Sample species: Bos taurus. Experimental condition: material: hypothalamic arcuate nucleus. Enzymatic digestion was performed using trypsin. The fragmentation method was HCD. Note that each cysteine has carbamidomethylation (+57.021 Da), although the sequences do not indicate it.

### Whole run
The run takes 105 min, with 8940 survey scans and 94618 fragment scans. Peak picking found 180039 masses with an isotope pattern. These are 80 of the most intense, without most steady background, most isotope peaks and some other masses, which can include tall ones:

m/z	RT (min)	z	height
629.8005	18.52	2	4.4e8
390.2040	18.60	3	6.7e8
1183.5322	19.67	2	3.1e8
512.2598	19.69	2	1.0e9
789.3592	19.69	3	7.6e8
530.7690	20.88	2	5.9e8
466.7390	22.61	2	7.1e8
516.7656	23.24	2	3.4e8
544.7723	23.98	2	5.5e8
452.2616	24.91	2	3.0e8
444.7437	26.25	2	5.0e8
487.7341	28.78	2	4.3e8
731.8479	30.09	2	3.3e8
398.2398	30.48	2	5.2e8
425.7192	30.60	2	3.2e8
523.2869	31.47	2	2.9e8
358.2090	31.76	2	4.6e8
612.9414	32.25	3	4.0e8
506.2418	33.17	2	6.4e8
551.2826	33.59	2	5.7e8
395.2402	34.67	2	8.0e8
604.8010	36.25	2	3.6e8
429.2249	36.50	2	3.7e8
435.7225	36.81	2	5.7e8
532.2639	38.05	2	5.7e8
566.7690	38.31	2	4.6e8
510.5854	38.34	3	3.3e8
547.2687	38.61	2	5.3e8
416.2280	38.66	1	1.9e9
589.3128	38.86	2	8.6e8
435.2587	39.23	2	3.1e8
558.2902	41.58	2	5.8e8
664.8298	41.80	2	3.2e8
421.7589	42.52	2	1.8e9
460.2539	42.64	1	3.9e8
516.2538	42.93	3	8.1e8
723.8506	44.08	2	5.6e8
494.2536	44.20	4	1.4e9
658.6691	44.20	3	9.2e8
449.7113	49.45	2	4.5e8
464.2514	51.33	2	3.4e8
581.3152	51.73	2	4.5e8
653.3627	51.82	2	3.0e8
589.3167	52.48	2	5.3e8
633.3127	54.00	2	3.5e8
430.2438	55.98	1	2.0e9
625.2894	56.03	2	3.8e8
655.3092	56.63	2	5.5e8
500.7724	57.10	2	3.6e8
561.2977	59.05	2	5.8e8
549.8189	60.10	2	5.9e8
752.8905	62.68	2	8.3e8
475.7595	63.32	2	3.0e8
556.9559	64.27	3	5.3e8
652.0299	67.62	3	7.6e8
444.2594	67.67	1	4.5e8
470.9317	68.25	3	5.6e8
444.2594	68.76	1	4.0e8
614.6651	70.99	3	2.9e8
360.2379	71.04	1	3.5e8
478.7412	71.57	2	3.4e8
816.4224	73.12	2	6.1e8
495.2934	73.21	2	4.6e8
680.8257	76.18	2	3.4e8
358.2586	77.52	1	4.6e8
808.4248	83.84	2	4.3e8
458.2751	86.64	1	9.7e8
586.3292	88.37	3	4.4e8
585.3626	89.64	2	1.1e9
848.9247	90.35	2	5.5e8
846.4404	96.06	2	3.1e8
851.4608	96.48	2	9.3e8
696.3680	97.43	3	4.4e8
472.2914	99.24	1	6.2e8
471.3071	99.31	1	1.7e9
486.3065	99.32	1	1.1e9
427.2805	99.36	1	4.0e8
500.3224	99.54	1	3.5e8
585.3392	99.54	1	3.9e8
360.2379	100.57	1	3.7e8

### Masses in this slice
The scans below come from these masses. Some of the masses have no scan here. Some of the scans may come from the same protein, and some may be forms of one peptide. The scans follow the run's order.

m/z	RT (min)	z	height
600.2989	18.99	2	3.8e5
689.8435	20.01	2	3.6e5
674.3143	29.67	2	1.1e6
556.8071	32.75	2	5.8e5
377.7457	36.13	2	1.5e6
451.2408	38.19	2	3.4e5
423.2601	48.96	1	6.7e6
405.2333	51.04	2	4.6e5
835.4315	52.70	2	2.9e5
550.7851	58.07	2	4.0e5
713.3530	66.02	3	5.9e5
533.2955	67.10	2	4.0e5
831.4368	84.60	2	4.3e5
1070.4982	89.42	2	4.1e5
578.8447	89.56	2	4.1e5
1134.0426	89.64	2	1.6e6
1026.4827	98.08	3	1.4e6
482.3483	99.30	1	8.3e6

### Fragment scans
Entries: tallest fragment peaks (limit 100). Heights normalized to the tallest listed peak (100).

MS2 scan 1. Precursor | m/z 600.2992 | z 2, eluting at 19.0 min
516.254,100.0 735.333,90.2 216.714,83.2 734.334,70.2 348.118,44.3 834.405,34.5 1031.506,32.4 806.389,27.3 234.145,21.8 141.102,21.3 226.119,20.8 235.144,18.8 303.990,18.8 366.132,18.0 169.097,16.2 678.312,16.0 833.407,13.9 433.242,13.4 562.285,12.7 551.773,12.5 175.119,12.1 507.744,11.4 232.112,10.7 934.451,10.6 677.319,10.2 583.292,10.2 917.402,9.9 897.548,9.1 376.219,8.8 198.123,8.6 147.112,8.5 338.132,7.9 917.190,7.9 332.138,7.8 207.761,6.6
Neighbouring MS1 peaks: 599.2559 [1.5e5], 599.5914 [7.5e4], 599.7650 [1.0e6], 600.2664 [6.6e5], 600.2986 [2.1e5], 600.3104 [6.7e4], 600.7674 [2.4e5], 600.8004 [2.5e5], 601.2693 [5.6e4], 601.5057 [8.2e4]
Assignment: unknown

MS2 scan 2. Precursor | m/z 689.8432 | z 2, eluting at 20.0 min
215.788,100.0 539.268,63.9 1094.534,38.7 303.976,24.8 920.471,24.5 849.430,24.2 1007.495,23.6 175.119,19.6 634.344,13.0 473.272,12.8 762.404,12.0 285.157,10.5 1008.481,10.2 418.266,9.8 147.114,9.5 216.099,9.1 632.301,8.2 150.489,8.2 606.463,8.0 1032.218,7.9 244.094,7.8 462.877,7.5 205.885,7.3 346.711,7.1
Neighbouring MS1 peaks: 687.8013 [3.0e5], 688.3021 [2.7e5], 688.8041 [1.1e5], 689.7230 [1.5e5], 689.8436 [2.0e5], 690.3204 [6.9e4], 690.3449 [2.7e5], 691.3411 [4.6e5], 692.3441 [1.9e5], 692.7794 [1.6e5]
Assignment: VGQSSASQTDGTLK (prob. 0.99)
Protein: A-kinase anchoring protein 9 (AKAP9, A0A3Q1MK49)
Assignments:
y1+	147.114
y4+	418.266
y6+	634.344
y7+	762.404
y8+	849.430
y9+	920.471
y10+	1007.495
y11+	1094.534
b3+	285.157

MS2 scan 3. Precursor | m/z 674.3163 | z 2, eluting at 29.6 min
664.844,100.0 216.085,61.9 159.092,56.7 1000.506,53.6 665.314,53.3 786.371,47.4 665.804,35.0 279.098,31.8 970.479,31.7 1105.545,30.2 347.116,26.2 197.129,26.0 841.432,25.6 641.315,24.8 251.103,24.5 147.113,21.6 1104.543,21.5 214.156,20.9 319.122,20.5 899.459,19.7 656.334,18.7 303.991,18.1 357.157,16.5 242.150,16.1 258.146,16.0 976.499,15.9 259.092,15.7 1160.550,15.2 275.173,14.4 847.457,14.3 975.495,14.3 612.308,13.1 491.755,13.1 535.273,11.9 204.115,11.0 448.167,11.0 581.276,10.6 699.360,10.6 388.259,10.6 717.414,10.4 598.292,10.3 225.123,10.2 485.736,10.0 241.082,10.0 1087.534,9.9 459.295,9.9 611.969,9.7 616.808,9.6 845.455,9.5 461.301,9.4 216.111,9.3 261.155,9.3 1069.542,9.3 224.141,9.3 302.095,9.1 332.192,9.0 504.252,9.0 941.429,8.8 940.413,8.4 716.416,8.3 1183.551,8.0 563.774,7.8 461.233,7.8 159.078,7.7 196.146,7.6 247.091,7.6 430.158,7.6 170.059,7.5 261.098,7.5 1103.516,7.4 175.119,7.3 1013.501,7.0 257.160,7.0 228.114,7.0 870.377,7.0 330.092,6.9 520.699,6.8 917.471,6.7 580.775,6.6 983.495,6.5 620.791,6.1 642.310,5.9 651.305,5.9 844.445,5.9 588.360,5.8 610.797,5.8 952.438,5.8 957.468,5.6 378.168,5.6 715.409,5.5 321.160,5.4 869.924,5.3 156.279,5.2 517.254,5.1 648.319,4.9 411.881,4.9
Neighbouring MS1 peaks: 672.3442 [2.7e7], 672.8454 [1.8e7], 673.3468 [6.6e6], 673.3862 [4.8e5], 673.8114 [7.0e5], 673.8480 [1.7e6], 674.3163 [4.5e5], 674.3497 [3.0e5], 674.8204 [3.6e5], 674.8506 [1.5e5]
Assignment: DYVESLHQNSR (prob. 0.90)
Protein: Small G protein signaling modulator 1 (SGSM1, A0A3Q1MVQ9)
Assignments:
y1+	175.119
y4+	504.252
y5+	641.315
y5++	321.160
y7+	841.432
y8+	970.479
y8++	485.736
y9+	1069.542
y9++	535.273
y10++	616.808
b2+	279.098
b3+	378.168
a2+	251.103
p-H2O++	665.314
p-NH3++	665.804

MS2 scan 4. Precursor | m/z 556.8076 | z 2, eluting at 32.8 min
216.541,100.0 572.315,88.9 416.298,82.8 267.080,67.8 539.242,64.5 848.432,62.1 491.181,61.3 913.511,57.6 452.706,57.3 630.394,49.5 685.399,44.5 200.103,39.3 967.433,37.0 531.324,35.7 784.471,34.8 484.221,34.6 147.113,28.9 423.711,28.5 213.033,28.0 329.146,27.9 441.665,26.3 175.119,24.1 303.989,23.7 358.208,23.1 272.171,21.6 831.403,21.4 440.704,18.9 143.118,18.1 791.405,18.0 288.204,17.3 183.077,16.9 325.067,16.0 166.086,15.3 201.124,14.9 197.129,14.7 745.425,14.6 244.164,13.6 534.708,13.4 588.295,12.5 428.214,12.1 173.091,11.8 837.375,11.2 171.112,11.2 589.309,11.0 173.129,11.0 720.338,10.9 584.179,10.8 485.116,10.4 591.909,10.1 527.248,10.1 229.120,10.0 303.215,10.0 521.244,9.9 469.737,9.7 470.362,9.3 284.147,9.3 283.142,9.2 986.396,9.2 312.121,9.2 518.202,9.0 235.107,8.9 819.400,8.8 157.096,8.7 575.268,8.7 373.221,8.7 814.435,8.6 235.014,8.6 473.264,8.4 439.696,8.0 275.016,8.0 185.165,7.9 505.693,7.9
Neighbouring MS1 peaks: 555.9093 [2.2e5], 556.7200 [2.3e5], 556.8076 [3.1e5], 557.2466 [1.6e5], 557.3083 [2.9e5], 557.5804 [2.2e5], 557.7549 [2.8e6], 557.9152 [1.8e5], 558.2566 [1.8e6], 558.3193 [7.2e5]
Assignment: AQEVLPTQAR (prob. 0.99)
Protein: Conserved oligomeric Golgi complex subunit 1 (COG1, E1BK29)
Assignments:
y1+	175.119
y5+	572.315
y6+	685.399
y7+	784.471
y8+	913.511
b2+	200.103
b3+	329.146
b4+	428.214
b2-NH3+	183.077
b3-NH3+	312.121

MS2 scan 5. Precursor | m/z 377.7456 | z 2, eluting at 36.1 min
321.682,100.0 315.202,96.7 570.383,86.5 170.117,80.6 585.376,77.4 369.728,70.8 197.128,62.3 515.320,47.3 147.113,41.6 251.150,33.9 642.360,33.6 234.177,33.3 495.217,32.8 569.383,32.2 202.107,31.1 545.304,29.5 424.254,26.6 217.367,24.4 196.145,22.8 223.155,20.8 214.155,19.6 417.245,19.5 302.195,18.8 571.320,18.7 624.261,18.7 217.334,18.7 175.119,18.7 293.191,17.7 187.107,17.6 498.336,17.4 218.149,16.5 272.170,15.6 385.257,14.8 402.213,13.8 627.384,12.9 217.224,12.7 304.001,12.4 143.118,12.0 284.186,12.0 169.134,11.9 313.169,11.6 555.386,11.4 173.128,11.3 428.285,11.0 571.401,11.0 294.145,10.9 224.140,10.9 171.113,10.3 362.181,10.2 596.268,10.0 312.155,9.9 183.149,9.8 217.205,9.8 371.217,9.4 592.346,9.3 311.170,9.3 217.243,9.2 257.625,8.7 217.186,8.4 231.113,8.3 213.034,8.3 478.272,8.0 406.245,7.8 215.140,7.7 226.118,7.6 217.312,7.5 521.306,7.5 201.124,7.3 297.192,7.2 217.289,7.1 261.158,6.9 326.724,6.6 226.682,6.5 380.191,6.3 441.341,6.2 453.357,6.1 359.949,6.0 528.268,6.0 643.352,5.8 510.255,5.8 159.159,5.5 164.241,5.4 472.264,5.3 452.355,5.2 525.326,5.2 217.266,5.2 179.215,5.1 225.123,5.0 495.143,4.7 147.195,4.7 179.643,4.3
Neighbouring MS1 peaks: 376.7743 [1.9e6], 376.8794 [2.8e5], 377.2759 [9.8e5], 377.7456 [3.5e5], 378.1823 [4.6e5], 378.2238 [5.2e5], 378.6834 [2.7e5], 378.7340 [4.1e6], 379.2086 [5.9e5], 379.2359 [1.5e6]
Assignment: no peptide assigned

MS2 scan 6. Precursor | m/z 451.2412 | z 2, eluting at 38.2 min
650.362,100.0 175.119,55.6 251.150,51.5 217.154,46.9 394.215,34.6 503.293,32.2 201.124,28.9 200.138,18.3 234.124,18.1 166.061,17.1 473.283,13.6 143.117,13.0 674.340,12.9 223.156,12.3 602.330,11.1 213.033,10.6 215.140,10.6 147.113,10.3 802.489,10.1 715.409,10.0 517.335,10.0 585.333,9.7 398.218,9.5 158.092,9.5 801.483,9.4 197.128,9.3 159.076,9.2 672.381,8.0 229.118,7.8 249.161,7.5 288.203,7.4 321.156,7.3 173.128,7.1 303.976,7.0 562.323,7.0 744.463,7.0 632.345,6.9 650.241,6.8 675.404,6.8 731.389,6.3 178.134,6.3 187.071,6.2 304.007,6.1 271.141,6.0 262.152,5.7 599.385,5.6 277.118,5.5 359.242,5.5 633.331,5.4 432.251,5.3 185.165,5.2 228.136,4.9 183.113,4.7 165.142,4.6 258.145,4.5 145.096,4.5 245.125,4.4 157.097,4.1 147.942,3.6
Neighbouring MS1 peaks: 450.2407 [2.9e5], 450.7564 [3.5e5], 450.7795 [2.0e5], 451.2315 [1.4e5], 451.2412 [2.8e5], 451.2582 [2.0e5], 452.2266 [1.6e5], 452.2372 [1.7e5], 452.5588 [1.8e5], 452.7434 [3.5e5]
Assignment: GELENALR (prob. 0.99)
Protein: A-kinase anchoring protein 9 (AKAP9, A0A3Q1MK49)
Assignments:
y1+	175.119
y2+	288.203
y3+	359.242
y4+	473.283
y5+	602.330
y6+	715.409
b2+	187.071
y1-NH3+	158.092
a2+	159.076
Probably mixed in: VGNLTVVAK (2+), giving y1+ 147.113, b2+ 157.097, b3+ 271.141, y5+ 517.335, y7+ 744.463, y8+ 801.483

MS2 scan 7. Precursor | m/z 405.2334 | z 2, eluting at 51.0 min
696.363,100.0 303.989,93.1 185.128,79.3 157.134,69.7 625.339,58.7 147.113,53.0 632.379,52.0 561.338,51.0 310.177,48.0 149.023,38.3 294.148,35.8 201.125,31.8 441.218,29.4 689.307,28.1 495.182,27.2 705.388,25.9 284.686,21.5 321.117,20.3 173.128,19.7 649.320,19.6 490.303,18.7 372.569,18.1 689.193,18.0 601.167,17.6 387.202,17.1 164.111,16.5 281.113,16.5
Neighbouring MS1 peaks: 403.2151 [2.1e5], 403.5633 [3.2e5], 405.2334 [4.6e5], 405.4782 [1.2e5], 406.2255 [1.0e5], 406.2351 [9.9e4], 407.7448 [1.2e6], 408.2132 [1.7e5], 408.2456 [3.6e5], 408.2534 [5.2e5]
Assignment: IAALFM[+15.9949]K (prob. 0.99)
Protein: Small G protein signaling modulator 1 (SGSM1, A0A3Q1MVQ9)
Assignments:
y1+	147.113
y2+	294.148
y3+	441.218
y5+	625.339
b2+	185.128
y4-CH4SO+	490.303
y5-CH4SO+	561.338
y6-CH4SO+	632.379
a2+	157.134

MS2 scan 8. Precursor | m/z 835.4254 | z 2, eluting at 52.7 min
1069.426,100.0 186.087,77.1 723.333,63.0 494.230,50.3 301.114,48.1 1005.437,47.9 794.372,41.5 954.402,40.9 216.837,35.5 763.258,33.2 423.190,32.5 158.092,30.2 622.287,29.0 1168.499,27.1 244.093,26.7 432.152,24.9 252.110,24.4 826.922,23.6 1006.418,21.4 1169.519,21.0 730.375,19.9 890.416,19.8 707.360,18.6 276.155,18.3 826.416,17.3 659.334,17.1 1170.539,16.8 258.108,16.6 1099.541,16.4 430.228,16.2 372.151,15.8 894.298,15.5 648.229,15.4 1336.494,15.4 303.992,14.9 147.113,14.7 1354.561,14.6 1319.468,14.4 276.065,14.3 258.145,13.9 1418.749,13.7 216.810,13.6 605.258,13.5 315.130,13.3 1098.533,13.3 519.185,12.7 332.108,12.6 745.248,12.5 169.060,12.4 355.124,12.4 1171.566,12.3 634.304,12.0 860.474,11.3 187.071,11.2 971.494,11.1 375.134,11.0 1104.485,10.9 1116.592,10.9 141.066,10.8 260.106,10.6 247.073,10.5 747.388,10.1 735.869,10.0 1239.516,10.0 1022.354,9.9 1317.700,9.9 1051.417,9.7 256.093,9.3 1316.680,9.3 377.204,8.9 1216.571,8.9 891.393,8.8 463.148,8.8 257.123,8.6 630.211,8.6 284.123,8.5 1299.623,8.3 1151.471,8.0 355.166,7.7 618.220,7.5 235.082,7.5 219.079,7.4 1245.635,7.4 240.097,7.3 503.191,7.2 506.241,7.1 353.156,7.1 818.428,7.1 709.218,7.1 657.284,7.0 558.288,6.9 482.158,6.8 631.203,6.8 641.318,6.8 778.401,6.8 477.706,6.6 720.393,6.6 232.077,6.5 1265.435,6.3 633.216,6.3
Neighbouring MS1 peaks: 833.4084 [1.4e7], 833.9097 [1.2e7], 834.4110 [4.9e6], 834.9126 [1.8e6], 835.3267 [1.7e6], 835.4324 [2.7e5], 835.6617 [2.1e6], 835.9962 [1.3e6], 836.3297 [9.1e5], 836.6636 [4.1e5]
Assignment: AGAGPAEQQLLQETEK (prob. 0.99)
Protein: A-kinase anchoring protein 9 (AKAP9, A0A3Q1MK49)
Assignments:
y1+	147.113
y2+	276.155
y3+	377.204
y4+	506.241
y5+	634.304
y6+	747.388
y7+	860.474
y9+	1116.592
y10+	1245.635
y11+	1316.680
y12++	707.360
y13++	735.869
b4+	257.123
y2-H2O+	258.145
y8-NH3+	971.494
y11-NH3+	1299.623
p-H2O++	826.416
p-NH3++	826.922
Probably mixed in: NADMSEDMQQDAVDCATQAM[+15.9949]EK (3+), giving b2+ 186.087, b3+ 301.114, y3+ 423.190, b4+ 432.152, y4+ 494.230, b5+ 519.185, y5+ 622.287, b6+ 648.229, y6+ 723.333, b7+ 763.258, y7+ 794.372, b8+ 894.298, y8+ 954.402, b9+ 1022.354, y9+ 1069.426, y10+ 1168.499, b11+ 1265.435, y12+ 1354.561

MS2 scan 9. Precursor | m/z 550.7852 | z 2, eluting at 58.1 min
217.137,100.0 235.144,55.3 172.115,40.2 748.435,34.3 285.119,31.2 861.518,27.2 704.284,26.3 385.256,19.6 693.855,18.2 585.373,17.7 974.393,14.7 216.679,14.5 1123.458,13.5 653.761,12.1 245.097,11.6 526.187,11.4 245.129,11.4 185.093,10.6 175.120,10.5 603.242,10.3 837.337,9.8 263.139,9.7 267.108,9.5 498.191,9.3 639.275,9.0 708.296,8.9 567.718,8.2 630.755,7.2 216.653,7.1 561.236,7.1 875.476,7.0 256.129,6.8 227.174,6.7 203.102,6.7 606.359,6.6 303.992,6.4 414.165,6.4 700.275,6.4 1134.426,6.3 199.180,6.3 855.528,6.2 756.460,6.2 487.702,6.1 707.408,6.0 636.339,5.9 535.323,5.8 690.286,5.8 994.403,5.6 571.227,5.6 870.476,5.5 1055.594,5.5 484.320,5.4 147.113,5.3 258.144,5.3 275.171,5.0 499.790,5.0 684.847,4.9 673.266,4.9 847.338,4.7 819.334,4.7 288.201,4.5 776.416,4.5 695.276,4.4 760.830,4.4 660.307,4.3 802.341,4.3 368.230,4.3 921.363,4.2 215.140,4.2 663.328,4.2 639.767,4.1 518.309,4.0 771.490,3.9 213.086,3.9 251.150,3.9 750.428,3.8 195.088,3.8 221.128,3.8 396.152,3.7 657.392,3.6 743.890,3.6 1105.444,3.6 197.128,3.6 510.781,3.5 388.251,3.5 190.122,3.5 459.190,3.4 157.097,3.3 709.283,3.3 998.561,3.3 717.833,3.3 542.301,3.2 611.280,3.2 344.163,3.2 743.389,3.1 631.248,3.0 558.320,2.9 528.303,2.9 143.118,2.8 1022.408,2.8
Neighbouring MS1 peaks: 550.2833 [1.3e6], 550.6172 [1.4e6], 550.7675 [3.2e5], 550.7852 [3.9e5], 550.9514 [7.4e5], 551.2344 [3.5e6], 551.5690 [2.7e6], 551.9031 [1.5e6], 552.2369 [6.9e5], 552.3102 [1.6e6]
Assignment: ETYTAFLQK (prob. 0.90)
Protein: A-kinase anchoring protein 9 (AKAP9, A0A3Q1MK49)
Assignments:
y1+	147.113
y2+	275.171
y3+	388.251
y4+	535.323
y5+	606.359
y6+	707.408
y7+	870.476
y2-NH3+	258.144
b2-H2O+	213.086
a2+	203.102
Probably mixed in: YVDSEGHLYTVPIR (3+), giving y1+ 175.120, b2+ 263.139, y2+ 288.201, y3+ 385.256, y4+ 484.320, y5+ 585.373, y6+ 748.435, y7+ 861.518, y9+ 1055.594

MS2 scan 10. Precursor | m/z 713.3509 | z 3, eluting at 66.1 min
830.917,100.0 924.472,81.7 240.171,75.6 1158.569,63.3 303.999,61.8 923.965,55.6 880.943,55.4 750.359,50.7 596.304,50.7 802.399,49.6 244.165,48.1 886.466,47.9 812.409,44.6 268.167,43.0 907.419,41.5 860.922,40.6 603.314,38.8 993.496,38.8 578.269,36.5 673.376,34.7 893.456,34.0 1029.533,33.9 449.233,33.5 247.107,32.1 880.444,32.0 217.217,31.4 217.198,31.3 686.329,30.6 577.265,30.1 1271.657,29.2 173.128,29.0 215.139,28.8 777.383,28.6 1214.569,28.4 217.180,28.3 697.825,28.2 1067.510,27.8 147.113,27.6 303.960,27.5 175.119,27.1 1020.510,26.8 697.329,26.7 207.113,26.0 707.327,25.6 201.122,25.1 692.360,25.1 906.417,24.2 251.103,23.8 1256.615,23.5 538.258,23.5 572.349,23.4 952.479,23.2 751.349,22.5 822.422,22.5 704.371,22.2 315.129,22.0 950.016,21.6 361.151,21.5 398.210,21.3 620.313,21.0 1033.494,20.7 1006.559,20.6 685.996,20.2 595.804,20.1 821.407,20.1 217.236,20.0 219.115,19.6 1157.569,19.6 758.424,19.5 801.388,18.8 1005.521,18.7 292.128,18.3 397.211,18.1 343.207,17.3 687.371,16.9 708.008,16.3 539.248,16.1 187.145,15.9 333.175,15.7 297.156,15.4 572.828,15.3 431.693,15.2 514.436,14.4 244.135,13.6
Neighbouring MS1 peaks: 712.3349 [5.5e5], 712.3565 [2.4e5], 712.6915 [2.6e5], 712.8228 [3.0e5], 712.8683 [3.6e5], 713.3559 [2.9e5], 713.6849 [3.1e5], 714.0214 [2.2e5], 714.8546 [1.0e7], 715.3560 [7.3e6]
Assignment: GAYSVGPLHSDLEYTVSSQK (prob. 0.90)
Protein: Uncharacterized protein (LOC515570, F1MF76)
Assignments:
y1+	147.113
y4+	449.233
y7+	812.409
y11+	1256.615
y12++	697.329
y14++	802.399
y15++	830.917
y16++	880.444
y17++	923.965
b3+	292.128
b4-H2O+	361.151
y12++ 13C	697.825
y16++ 13C	880.943
y17++ 13C	924.472

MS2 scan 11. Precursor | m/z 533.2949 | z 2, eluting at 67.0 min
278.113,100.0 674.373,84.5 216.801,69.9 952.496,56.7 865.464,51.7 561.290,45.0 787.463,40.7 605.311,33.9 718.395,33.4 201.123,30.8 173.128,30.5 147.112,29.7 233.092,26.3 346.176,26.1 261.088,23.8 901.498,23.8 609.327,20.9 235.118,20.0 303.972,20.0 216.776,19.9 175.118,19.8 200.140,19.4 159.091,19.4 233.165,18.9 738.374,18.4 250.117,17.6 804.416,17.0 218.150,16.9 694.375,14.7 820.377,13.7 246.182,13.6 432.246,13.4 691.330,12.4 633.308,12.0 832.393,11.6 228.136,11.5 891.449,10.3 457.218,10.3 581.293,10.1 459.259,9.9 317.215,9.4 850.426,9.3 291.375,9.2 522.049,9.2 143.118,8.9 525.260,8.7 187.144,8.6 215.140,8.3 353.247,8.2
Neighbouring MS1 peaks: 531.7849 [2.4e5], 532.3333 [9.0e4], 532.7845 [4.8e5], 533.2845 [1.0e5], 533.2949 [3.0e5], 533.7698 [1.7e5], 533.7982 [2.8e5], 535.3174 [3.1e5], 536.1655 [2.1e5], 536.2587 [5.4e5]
Assignment: ISFLTEEVK (prob. 0.99)
Protein: A-kinase anchoring protein 9 (AKAP9, A0A3Q1MK49)
Assignments:
y1+	147.112
y2+	246.182
y5+	605.311
y6+	718.395
y7+	865.464
y8+	952.496
b2+	201.123
a2+	173.128

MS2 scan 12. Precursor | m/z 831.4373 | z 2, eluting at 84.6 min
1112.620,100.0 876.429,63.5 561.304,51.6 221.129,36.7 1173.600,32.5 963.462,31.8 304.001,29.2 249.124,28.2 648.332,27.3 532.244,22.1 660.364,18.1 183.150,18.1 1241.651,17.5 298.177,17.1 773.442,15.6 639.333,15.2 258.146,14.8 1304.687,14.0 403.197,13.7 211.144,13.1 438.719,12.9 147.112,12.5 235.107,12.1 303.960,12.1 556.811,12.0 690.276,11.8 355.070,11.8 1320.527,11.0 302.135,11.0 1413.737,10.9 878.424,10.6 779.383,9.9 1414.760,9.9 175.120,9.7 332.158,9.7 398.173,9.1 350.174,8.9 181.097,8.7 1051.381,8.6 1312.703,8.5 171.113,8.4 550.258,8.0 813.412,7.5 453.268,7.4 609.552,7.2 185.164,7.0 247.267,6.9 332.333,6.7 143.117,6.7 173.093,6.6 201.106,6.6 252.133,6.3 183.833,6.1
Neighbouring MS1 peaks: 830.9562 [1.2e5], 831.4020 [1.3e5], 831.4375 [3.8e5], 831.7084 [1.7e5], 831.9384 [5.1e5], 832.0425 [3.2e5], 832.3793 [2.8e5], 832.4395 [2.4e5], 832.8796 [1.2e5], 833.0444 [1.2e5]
Assignment: TFTAEPLEIGEVVEK (prob. 0.99)
Protein: A-kinase anchoring protein 9 (AKAP9, A0A3Q1MK49)
Assignments:
y1+	147.112
y6+	660.364
y7+	773.442
y10+	1112.620
y10++	556.811
y11+	1241.651
y12+	1312.703
y13+	1413.737
b2+	249.124
b3+	350.174
b5+	550.258
y2-H2O+	258.146
y12-NH3++	648.332
b3-H2O+	332.158
b4-H2O+	403.197
b5-H2O+	532.244
a2+	221.129
int(IG-CO)	143.117
int(IG)	171.113
int(TA)	173.093
int(PL-CO)	183.150
int(PL)	211.144
int(TAE)	302.135
int(PLEI)	453.268
int(PLEIGE)	639.333

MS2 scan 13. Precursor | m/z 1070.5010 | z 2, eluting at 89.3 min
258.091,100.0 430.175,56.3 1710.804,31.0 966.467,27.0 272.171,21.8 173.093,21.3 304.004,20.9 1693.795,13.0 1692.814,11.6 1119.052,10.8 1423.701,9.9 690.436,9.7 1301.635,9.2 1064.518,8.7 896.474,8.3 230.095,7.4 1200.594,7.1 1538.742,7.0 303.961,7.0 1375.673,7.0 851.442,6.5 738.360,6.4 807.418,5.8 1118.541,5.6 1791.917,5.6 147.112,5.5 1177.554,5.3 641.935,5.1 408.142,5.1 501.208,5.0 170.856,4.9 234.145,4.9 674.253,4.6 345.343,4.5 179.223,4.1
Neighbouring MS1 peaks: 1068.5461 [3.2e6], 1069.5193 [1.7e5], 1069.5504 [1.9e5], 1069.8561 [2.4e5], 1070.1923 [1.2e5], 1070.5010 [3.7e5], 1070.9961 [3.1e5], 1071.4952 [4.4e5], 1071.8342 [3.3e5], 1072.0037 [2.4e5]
Assignment: MELLHNIDPNFVDTAPCPG (prob. 0.99)
Protein: ARSB protein (ARSB, A6QLZ3)
Assignments:
y2+	173.093
y4+	430.175
y5+	501.208
b6+	738.360
b7+	851.442
b8+	966.467
b10+	1177.554
b12+	1423.701
b13+	1538.742
b15+	1710.804
b15-H2O+	1692.814
b15-NH3+	1693.795
int(PC-CO)	230.095
int(PC)	258.091

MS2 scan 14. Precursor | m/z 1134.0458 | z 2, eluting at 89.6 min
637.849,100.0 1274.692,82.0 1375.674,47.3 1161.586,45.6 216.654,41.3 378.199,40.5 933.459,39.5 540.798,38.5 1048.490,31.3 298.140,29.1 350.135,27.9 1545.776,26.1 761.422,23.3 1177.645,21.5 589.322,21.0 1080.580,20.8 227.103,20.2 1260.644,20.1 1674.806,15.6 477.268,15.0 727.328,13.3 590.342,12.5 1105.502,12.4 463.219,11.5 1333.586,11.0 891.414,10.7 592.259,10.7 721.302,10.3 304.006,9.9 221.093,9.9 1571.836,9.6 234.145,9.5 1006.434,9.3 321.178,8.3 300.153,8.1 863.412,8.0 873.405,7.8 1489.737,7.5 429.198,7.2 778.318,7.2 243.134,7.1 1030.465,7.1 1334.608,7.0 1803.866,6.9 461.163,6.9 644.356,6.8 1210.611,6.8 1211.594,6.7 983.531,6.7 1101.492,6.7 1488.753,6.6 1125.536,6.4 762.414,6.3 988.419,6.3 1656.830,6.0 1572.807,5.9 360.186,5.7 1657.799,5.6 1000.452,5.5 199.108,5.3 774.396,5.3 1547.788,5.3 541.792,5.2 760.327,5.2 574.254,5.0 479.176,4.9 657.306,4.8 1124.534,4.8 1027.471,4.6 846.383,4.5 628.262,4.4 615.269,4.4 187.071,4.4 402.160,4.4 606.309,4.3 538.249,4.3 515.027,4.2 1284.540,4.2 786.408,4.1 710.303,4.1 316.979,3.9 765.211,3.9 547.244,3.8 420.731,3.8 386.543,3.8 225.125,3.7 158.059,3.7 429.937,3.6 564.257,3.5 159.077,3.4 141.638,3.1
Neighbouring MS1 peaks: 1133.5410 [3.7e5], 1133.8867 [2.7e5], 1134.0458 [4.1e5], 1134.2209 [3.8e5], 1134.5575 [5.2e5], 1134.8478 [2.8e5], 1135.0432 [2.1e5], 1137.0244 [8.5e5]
Assignment: YGELEEGIDVLDGDGNLVGSSK as its M+1 isotope (prob. 0.99)
Protein: Sidoreflexin (SFXN5, A0A3Q1MSZ0)
Assignments:
y2+	234.145
y3+	321.178
y4+	378.199
y5+	477.268
y6+	590.342
y8+	761.422
y10+	933.459
y11+	1048.490
y12+	1161.586
y13+	1260.644
y14+	1375.674
y15+	1488.753
y16+	1545.776
y17+	1674.806
y18+	1803.866
b2+	221.093
b3+	350.135
b4+	463.219
b5+	592.259
b6+	721.302
b7+	778.318
b8+	891.414
b9+	1006.434
b10+	1105.502
y4-H2O+	360.186
y11-H2O+	1030.465
y17-H2O+	1656.830
y17-NH3+	1657.799
b5-H2O+	574.254
b7-H2O+	760.327
b8-H2O+	873.405
b9-H2O+	988.419
a8+	863.412
p-H2O++	1124.534
int(GE-CO)	159.077
int(GE)	187.071
int(EL-H2O)	225.125
int(EL)	243.134
int(GEL)	300.153
int(GELE)	429.198

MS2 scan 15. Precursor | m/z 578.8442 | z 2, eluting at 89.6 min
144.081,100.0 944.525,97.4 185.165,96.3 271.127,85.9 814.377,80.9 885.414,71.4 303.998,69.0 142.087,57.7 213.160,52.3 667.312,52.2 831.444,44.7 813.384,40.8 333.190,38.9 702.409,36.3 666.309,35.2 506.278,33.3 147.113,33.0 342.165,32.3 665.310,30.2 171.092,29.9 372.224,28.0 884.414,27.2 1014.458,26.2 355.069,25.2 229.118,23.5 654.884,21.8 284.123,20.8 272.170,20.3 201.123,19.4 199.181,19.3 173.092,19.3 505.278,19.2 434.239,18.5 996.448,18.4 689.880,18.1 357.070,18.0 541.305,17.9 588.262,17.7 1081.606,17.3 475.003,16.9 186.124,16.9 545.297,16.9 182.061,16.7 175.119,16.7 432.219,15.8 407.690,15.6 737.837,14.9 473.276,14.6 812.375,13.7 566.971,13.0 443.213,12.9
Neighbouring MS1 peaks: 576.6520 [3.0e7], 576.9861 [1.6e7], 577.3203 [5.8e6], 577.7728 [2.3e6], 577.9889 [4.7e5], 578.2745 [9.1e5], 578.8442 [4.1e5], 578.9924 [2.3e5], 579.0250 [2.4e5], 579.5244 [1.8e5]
Assignment: VLLEELEALK (prob. 0.70); another sequence or form (prob. 0.30)
Protein: A-kinase anchoring protein 9 (AKAP9, A0A3Q1MK49), if the peptide is right
Assignments:
y1+	147.113
y6+	702.409
y7+	831.444
y8+	944.525
b2+	213.160
a2+	185.165
int(ELEA)	443.213

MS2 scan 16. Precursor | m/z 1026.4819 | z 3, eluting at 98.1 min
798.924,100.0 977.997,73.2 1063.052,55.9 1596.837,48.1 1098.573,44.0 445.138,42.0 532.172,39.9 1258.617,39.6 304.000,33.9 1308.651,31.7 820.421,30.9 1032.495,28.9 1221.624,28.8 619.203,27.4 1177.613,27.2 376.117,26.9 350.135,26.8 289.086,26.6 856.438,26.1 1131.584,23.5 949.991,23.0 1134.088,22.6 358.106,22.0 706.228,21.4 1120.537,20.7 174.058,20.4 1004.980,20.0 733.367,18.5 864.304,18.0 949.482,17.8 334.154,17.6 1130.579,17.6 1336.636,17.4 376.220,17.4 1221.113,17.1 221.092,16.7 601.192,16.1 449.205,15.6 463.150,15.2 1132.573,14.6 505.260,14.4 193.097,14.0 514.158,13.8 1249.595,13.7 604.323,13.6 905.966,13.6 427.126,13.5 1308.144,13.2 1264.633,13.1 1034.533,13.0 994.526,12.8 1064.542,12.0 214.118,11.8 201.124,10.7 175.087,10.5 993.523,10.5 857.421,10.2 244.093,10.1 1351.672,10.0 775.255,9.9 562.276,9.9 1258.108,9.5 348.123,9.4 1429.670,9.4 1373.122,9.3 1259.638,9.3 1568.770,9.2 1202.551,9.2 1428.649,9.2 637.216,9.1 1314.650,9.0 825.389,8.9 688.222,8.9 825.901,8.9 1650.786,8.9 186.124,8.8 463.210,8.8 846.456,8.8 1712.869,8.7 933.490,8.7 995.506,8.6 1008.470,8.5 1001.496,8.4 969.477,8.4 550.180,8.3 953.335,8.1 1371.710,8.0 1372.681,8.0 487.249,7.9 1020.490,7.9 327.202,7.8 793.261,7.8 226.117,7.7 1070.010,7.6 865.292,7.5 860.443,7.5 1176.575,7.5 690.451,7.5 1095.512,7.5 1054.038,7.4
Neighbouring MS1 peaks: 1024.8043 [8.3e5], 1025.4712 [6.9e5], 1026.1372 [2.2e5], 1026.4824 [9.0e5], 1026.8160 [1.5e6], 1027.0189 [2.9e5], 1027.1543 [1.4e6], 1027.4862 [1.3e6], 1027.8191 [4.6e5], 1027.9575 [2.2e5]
Assignment: [+42.0106]-MDSSSSSSAAGLGSVDPQLQHFIEVETQK (prob. 0.99)
Protein: Mitochondrial import inner membrane translocase subunit Tim8 A (TIMM8A, Q3ZBS8)
Assignments:
y3+	376.220
y4+	505.260
y5+	604.323
y6+	733.367
y7+	846.456
y8+	993.523
y9+	1130.579
y11+	1371.710
y13+	1596.837
y13++	798.924
y14++	856.438
y15++	905.966
y16++	949.482
y17++	977.997
y18++	1034.533
y19++	1063.052
y20++	1098.573
y21++	1134.088
y22++	1177.613
y23++	1221.113
y24++	1264.633
y25++	1308.144
y26++	1351.672
b1+	174.058
b2+	289.086
b3+	376.117
b4+	463.150
b5+	550.180
b6+	637.216
b10+	953.335
y4-H2O+	487.249
y17-NH3++	969.477
y19-H2O++	1054.038
b3-H2O+	358.106
b4-H2O+	445.138
b5-H2O+	532.172
b6-H2O+	619.203
b7-H2O+	706.228
b8-H2O+	793.261
b9-H2O+	864.304
a3+	348.123
p-H2O+++	1020.490
int(PQ)	226.117
y16++ 13C	949.991
y8+ 13C	994.526
y9+ 13C	1131.584
y23++ 13C	1221.624
y25++ 13C	1308.651

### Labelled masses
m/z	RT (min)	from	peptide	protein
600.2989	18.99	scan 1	unassigned	-
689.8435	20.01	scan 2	VGQSSASQTDGTLK	AKAP9
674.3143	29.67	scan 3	DYVESLHQNSR	SGSM1
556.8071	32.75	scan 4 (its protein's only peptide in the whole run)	AQEVLPTQAR	COG1 (rests on one peptide)
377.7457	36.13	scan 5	unassigned	-
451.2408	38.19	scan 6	GELENALR	AKAP9
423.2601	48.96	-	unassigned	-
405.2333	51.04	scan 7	IAALFM[+15.9949]K	SGSM1
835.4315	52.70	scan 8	AGAGPAEQQLLQETEK	AKAP9
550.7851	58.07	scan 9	ETYTAFLQK	AKAP9
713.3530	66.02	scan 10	GAYSVGPLHSDLEYTVSSQK	Uncharacterized protein (F1MF76)
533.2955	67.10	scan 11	ISFLTEEVK	AKAP9
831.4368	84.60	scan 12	TFTAEPLEIGEVVEK	AKAP9
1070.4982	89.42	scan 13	MELLHNIDPNFVDTAPCPG	ARSB
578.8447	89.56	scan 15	VLLEELEALK (uncertain)	AKAP9, if the peptide is right
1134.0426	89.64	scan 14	YGELEEGIDVLDGDGNLVGSSK as its M+1 isotope	SFXN5
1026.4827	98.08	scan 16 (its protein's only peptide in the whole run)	[+42.0106]-MDSSSSSSAAGLGSVDPQLQHFIEVETQK	TIMM8A (rests on one peptide)
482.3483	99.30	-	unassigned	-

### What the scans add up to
- Scans 2, 6, 8, 9, 11 and 12: 6 peptides of A-kinase anchoring protein 9 (AKAP9, A0A3Q1MK49). These scans cover residues 622-629, 1076-1090, 1127-1135, 2127-2142, 2866-2874 and 2918-2931 of its 4049 residues. Scan 15 may belong here too.
- Scans 3 and 7: 2 peptides of Small G protein signaling modulator 1 (SGSM1, A0A3Q1MVQ9). These scans cover residues 70-76 and 243-253 of its 1149 residues.